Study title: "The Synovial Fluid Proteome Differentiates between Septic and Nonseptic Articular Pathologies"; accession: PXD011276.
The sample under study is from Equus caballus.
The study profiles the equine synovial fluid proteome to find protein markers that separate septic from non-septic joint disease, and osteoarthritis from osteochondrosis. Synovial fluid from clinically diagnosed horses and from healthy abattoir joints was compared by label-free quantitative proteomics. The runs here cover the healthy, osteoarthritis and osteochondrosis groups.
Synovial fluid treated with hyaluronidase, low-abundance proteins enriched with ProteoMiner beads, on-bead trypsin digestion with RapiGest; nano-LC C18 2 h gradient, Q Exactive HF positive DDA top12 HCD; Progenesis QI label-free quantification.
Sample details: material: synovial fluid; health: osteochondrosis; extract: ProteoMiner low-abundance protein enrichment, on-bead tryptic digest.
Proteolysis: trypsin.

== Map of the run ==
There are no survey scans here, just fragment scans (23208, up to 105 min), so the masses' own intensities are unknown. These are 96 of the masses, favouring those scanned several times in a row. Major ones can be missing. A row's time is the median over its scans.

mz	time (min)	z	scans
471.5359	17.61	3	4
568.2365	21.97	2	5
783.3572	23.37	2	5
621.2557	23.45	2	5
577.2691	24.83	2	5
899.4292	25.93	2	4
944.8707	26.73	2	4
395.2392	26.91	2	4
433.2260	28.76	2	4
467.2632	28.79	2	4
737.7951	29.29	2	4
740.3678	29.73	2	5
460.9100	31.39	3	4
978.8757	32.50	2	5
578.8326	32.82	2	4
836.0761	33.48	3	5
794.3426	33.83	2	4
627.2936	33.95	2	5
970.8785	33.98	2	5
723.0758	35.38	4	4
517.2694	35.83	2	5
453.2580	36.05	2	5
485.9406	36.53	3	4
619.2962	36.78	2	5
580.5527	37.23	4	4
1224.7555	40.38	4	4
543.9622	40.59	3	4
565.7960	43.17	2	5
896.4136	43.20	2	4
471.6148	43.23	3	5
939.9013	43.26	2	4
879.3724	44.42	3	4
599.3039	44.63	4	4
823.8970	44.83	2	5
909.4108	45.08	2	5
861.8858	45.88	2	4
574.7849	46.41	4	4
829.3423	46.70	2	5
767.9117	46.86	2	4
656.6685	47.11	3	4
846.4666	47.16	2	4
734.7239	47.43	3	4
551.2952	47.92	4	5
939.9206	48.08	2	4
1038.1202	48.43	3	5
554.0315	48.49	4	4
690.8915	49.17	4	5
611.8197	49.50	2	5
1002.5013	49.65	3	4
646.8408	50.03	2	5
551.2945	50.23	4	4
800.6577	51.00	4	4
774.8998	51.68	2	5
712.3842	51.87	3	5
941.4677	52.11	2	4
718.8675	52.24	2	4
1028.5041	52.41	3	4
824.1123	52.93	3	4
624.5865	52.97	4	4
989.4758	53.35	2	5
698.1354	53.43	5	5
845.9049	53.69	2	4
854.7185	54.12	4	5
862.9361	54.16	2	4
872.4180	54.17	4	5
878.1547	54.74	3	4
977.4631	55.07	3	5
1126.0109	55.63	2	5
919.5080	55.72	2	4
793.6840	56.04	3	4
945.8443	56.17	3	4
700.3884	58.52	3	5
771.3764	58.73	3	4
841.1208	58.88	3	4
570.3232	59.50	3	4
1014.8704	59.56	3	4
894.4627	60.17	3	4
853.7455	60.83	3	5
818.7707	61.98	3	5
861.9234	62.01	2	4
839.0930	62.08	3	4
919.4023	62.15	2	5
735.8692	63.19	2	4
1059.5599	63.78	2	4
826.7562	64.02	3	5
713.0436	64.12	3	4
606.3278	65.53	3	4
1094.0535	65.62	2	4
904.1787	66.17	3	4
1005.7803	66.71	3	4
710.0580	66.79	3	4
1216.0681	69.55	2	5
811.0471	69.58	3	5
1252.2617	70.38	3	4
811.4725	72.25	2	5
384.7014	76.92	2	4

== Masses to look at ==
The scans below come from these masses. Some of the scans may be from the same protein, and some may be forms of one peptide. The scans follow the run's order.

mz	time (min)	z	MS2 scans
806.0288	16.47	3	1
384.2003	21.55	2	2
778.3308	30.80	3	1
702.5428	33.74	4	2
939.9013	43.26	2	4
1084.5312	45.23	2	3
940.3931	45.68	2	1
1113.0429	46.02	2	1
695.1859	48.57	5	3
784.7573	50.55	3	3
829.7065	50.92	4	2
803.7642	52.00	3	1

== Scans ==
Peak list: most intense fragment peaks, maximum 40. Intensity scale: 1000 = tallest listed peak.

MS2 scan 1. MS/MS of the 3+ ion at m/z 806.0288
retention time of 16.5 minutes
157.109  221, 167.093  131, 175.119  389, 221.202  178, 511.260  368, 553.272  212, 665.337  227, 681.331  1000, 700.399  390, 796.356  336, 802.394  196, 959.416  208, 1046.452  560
Ranking: {"RPGAEPGHEGSTGHSYN[+0.9840]QYSQR": 0.85, "RPGAEPGHEGSTGHSYNQ[+0.9840]YSQR": 0.05}
From: Fibronectin (FN1, Q28377)
Fragment assignments (first sequence):
* 157.11 = y1-H2O+
* 175.12 = y1+
* 511.26 = b5+
* 553.27 = y4+
* 665.34 = b7+
* 681.33 = y5+
* 796.36 = y6+
* 802.39 = b8+
* 959.42 = y7+
* 1046.45 = y8+

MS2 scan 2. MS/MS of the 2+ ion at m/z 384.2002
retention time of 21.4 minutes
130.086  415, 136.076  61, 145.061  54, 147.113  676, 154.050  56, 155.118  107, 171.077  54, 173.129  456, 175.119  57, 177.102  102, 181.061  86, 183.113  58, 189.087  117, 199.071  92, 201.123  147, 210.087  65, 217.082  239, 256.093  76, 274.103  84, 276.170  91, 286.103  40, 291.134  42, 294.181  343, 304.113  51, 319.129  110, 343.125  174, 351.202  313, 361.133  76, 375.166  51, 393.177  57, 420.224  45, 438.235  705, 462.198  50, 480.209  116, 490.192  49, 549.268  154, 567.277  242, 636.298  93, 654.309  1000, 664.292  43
Ranking: {"LSESGFK": 0.99}
From: Fibronectin (FN1, Q28377)
Fragment assignments:
* 130.09 = y1-NH3+
* 145.06 = internal SG
* 147.11 = y1+
* 173.13 = a2+
* 183.11 = b2-H2O+
* 189.09 = internal SE-CO
* 199.07 = internal SE-H2O
* 201.12 = b2+
* 217.08 = internal SE
* 256.09 = internal ESG-H2O
* 274.10 = internal ESG
* 276.17 = y2-H2O+
* 286.10 = internal SES-H2O
* 294.18 = y2+
* 304.11 = internal SES
* 351.20 = y3+
* 361.13 = internal SESG
* 420.22 = y4-H2O+
* 438.24 = y4+
* 549.27 = y5-H2O+
* 567.28 = y5+
* 636.30 = y6-H2O+
* 654.31 = y6+

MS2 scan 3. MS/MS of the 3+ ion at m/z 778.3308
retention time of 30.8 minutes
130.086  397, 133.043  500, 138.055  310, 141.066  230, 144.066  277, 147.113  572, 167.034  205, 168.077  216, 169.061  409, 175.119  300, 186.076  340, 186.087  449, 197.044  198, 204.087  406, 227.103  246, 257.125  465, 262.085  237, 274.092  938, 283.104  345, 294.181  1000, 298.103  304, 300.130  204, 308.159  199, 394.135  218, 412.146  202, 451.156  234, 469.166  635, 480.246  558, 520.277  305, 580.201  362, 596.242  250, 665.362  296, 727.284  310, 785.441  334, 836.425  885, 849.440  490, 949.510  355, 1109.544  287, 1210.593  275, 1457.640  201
Ranking: {"QGENGQMMSC[+57.0215]TC[+57.0215]LGNGKGEFK": 0.99}
From: Fibronectin (FN1, Q28377)
Fragment assignments:
* 130.09 = y1-NH3+
* 133.04 = Imm-C(cam)
* 147.11 = y1+
* 168.08 = b2-H2O+
* 169.06 = b2-NH3+
* 186.09 = b2+
* 262.09 = internal C[+57.0215]T
* 294.18 = y2+
* 298.10 = b3-NH3+
* 300.13 = internal NGQ
* 412.15 = b4-NH3+
* 469.17 = b5-NH3+
* 480.25 = y4+
* 596.24 = b6-H2O+
* 665.36 = y6+
* 727.28 = b7-H2O+
* 836.43 = y8+
* 949.51 = y9+
* 1109.54 = y10+
* 1210.59 = y11+
* 1457.64 = y13+

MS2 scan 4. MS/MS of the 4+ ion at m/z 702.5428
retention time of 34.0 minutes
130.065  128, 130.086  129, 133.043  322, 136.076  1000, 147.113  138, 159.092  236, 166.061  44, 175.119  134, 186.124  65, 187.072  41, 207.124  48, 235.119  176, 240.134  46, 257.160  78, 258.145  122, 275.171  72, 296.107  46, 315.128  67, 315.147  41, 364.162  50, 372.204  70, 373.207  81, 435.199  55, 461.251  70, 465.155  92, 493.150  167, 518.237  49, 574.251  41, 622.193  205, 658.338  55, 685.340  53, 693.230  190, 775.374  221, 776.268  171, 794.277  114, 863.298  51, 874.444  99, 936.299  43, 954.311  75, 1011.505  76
Ranking: {"C[+39.9949]DPHEATC[+57.0215]YDDGKTYHVGEQWQK": 0.70, "other": 0.30}
From: Fibronectin (FN1, Q28377), if the peptide is right
Fragment assignments:
* 130.09 = y1-NH3+
* 133.04 = Imm-C(cam)
* 136.08 = Imm-Y
* 147.11 = y1+
* 159.09 = Imm-W
* 186.12 = internal GK
* 187.07 = internal GE
* 207.12 = internal PH-CO
* 235.12 = internal PH
* 257.16 = y2-H2O+
* 258.15 = y2-NH3+
* 275.17 = y2+
* 315.13 = internal GEQ
* 315.15 = internal QW
* 364.16 = internal PHE
* 435.20 = internal PHEA
* 461.25 = y3+
* 465.16 = a4+
* 493.15 = b4+
* 622.19 = b5+
* 693.23 = b6+
* 775.37 = y6+
* 776.27 = b7-H2O+
* 794.28 = b7+
* 874.44 = y7+
* 936.30 = b8-H2O+
* 954.31 = b8+
* 1011.51 = y8+

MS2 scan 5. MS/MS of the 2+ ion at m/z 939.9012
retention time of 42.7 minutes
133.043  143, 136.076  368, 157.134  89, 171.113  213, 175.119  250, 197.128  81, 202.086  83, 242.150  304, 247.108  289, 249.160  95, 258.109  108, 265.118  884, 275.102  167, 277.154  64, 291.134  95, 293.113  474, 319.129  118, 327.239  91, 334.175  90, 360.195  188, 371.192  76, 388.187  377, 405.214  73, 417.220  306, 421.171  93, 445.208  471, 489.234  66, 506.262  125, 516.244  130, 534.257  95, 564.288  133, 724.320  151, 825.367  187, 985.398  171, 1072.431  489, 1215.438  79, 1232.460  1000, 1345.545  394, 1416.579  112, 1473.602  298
Ranking: {"EYLGAIC[+57.0215]SC[+57.0215]TC[+57.0215]FGGQR": 0.99}
From: Fibronectin (FN1, Q28377)
Fragment assignments:
* 133.04 = Imm-C(cam)
* 136.08 = Imm-Y
* 171.11 = internal LG
* 175.12 = y1+
* 242.15 = internal LGA
* 249.16 = internal YL-CO
* 265.12 = a2+
* 275.10 = b2-H2O+
* 277.15 = internal YL
* 293.11 = b2+
* 334.18 = internal YLG
* 360.20 = y3+
* 388.19 = b3-H2O+
* 405.21 = internal YLGA
* 417.22 = y4+
* 445.21 = b4-H2O+
* 506.26 = a5+
* 516.24 = b5-H2O+
* 534.26 = b5+
* 564.29 = y5+
* 724.32 = y6+
* 825.37 = y7+
* 985.40 = y8+
* 1072.43 = y9+
* 1215.44 = y10-NH3+
* 1232.46 = y10+
* 1345.55 = y11+
* 1416.58 = y12+
* 1473.60 = y13+

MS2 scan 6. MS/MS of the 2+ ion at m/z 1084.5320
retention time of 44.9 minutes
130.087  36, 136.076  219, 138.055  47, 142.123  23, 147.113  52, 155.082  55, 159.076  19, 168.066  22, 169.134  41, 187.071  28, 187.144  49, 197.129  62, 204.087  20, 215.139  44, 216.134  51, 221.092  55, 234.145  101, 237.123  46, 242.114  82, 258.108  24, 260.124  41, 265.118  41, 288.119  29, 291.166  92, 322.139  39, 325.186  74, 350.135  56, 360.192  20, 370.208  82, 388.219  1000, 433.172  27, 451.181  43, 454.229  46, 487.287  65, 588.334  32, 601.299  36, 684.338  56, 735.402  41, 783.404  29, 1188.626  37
Ranking: {"ITYGETGGNSPVQEFTVPGSK": 0.90}
From: Fibronectin (FN1, Q28377)
Fragment assignments:
* 130.09 = y1-NH3+
* 136.08 = Imm-Y
* 147.11 = y1+
* 155.08 = internal PG
* 159.08 = internal TG
* 187.07 = internal GE
* 187.14 = a2+
* 197.13 = b2-H2O+
* 215.14 = b2+
* 216.13 = y2-H2O+
* 221.09 = internal YG
* 234.15 = y2+
* 237.12 = internal TY-CO
* 242.11 = internal PGS
* 258.11 = internal QE
* 265.12 = internal TY
* 288.12 = internal GET
* 291.17 = y3+
* 322.14 = internal TYG
* 325.19 = internal PVQ
* 350.14 = internal YGE
* 360.19 = b3-H2O+
* 370.21 = y4-H2O+
* 388.22 = y4+
* 451.18 = internal TYGE
* 454.23 = internal PVQE
* 487.29 = y5+
* 588.33 = y6+
* 601.30 = internal PVQEF
* 735.40 = y7+
* 1188.63 = y11+

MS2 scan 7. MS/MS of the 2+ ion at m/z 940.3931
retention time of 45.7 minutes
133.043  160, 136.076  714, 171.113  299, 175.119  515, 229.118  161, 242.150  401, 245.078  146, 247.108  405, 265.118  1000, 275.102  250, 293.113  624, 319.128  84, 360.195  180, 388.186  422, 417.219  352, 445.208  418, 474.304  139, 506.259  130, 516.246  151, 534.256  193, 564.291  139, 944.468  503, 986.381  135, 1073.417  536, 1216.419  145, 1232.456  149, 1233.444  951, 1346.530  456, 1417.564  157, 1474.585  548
Ranking: none found

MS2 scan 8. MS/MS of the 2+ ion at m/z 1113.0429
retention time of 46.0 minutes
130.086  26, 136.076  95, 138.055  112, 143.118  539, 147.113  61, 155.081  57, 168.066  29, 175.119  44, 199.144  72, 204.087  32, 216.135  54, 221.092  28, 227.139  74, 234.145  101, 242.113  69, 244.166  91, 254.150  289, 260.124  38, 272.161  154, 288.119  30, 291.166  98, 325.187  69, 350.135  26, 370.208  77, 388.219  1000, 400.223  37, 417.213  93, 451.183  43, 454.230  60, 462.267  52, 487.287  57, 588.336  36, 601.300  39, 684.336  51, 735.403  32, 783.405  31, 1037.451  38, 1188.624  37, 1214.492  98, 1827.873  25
Ranking: {"[+57.0215]-ITYGETGGNSPVQEFTVPGSK": 0.40, "other": 0.60}
From: Fibronectin (FN1, Q28377), if the peptide is right
Fragment assignments:
* 130.09 = y1-NH3+
* 136.08 = Imm-Y
* 143.12 = a1+
* 147.11 = y1+
* 155.08 = internal PG
* 216.14 = y2-H2O+
* 221.09 = internal YG
* 234.15 = y2+
* 242.11 = internal PGS
* 244.17 = a2+
* 254.15 = b2-H2O+
* 272.16 = b2+
* 288.12 = internal GET
* 291.17 = y3+
* 325.19 = internal PVQ
* 350.14 = internal YGE
* 370.21 = y4-H2O+
* 388.22 = y4+
* 417.21 = b3-H2O+
* 451.18 = internal TYGE
* 454.23 = internal PVQE
* 487.29 = y5+
* 588.34 = y6+
* 601.30 = internal PVQEF
* 735.40 = y7+
* 1037.45 = b10+
* 1188.62 = y11+

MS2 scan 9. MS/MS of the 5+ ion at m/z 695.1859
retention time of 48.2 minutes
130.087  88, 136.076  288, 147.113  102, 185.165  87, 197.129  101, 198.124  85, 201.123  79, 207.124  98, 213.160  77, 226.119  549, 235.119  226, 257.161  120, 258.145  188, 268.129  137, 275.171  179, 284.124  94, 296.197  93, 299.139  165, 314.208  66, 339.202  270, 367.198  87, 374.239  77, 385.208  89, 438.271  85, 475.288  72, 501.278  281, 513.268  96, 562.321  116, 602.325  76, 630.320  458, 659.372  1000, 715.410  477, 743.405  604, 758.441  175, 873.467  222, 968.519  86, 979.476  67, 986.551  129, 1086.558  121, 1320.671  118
Ranking: {"RKTDELPQLVTLPHPNLHGPEILDVPSTVQK": 0.90}
From: Fibronectin (FN1, Q28377)
Fragment assignments:
* 130.09 = y1-NH3+
* 147.11 = y1+
* 185.17 = internal LV-CO
* 197.13 = internal VP
* 198.12 = internal PQ-CO
* 201.12 = internal VT
* 207.12 = internal PH-CO
* 213.16 = internal LV
* 226.12 = internal PQ
* 235.12 = internal PH
* 257.16 = y2-H2O+
* 258.15 = y2-NH3+
* 275.17 = y2+
* 284.12 = internal GPE
* 296.20 = internal LVT-H2O
* 314.21 = internal LVT
* 339.20 = internal LPQ
* 374.24 = y3+
* 385.21 = internal VPST
* 438.27 = internal PQLV
* 475.29 = y4+
* 501.28 = b4+
* 513.27 = internal PSTVQ
* 562.32 = y5+
* 602.33 = a5+
* 630.32 = b5+
* 659.37 = y6+
* 715.41 = a6+
* 743.41 = b6+
* 758.44 = y7+
* 873.47 = y8+
* 968.52 = b8+
* 986.55 = y9+

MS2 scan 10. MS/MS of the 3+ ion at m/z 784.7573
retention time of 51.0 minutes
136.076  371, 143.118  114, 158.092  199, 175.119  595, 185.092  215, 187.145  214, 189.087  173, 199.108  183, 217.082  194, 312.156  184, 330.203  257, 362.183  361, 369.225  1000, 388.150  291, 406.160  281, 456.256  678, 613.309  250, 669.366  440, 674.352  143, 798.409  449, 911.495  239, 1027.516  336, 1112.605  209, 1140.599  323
Ranking: {"DTLTSRPAQGIVTTLENVSPPR": 0.90}
From: Fibronectin (FN1, Q28377)
Fragment assignments:
* 158.09 = y1-NH3+
* 175.12 = y1+
* 185.09 = internal SP
* 189.09 = a2+
* 217.08 = b2+
* 312.16 = b3-H2O+
* 369.23 = y3+
* 456.26 = y4+
* 669.37 = y6+
* 674.35 = b6+
* 798.41 = y7+
* 911.50 = y8+
* 1027.52 = b10+
* 1112.61 = a11+
* 1140.60 = b11+

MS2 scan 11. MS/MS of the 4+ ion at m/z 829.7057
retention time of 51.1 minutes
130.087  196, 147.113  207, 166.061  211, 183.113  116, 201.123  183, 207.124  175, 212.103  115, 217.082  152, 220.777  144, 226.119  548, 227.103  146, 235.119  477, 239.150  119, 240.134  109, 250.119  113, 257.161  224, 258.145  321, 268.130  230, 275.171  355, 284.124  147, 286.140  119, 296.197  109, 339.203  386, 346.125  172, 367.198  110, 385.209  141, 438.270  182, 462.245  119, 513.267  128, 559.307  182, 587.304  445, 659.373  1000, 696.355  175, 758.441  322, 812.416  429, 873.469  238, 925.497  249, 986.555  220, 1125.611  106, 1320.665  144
Against scan 9, the neutral mass is about 156.10 Da lighter. Shared peaks include scan 9's y1+, y2+, y6+, y7+, y8+ and y9+. Moved by the same mass: that scan's b6+ to 587.30 (b5+ here), b8+ to 812.42 (b7+ here).
Ranking: {"KTDELPQLVTLPHPNLHGPEILDVPSTVQK": 0.90}
From: Fibronectin (FN1, Q28377)
Fragment assignments:
* 130.09 = y1-NH3+
* 147.11 = y1+
* 183.11 = internal VT-H2O
* 201.12 = internal VT
* 207.12 = internal PH-CO
* 212.10 = internal PN
* 217.08 = internal TD
* 226.12 = internal PQ
* 227.10 = internal PE
* 235.12 = internal PH
* 257.16 = y2-H2O+
* 258.15 = y2-NH3+
* 268.13 = internal PST-H2O
* 275.17 = y2+
* 284.12 = internal GPE
* 286.14 = internal PST
* 339.20 = internal LPQ
* 346.13 = internal TDE
* 385.21 = internal VPST
* 438.27 = internal PQLV
* 462.25 = internal HPNL
* 513.27 = internal PSTVQ
* 559.31 = a5+
* 587.30 = b5+
* 659.37 = y6+
* 696.36 = internal PHPNLH
* 758.44 = y7+
* 812.42 = b7+
* 873.47 = y8+
* 925.50 = b8+
* 986.56 = y9+
* 1125.61 = b10+

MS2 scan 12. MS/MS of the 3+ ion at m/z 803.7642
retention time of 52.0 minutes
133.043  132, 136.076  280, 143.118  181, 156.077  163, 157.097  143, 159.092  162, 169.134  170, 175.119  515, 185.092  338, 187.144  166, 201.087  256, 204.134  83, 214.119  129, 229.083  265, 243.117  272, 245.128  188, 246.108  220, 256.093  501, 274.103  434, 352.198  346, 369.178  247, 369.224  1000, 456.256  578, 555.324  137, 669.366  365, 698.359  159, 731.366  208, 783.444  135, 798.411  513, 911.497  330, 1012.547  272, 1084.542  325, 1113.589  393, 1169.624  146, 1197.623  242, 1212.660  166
Relative to scan 10, this peptide measures about 57.02 Da heavier. The peaks in common include scan 10's y1+, y3+, y4+, y6+, y7+ and y8+. Moved by the same mass: that scan's b2+ to 274.10, b6+ to 731.37, b10+ to 1084.54, b11+ to 1197.62.
Ranking: {"[+57.0215]-DTLTSRPAQGIVTTLENVSPPR": 0.75, "other": 0.25}
From: Fibronectin (FN1, Q28377), if the peptide is right
Fragment assignments:
* 157.10 = internal SP-CO
* 175.12 = y1+
* 185.09 = internal SP
* 214.12 = internal NV
* 246.11 = a2+
* 256.09 = b2-H2O+
* 274.10 = b2+
* 352.20 = y3-NH3+
* 369.18 = b3-H2O+
* 369.22 = y3+
* 456.26 = y4+
* 555.32 = y5+
* 669.37 = y6+
* 731.37 = b6+
* 798.41 = y7+
* 911.50 = y8+
* 1012.55 = y9+
* 1084.54 = b10+
* 1113.59 = y10+
* 1169.62 = a11+
* 1197.62 = b11+
* 1212.66 = y11+

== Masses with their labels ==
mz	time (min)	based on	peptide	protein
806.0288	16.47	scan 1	RPGAEPGHEGSTGHSYN[+0.9840]QYSQR (site uncertain)	FN1
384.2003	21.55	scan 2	LSESGFK	FN1
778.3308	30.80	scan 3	QGENGQMMSC[+57.0215]TC[+57.0215]LGNGKGEFK	FN1
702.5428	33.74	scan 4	C[+39.9949]DPHEATC[+57.0215]YDDGKTYHVGEQWQK (uncertain)	FN1, if the peptide is right
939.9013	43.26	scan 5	EYLGAIC[+57.0215]SC[+57.0215]TC[+57.0215]FGGQR	FN1
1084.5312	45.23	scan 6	ITYGETGGNSPVQEFTVPGSK	FN1
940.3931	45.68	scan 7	unknown	-
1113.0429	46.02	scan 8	[+57.0215]-ITYGETGGNSPVQEFTVPGSK (only a guess)	FN1, if the peptide is right
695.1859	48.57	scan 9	RKTDELPQLVTLPHPNLHGPEILDVPSTVQK	FN1
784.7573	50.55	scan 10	DTLTSRPAQGIVTTLENVSPPR	FN1
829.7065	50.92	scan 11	KTDELPQLVTLPHPNLHGPEILDVPSTVQK	FN1
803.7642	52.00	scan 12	[+57.0215]-DTLTSRPAQGIVTTLENVSPPR (uncertain)	FN1, if the peptide is right

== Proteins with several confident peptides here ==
- Scans 1, 2, 3, 5, 6, 9, 10 and 11: 8 peptides of Fibronectin (FN1, Q28377). These scans cover residues 1571-1591, 1888-1909, 2080-2110, 2315-2321, 2358-2378, 2402-2417 and 2426-2447 of its 2477 residues. Scans 4, 8 and 12 may belong here too.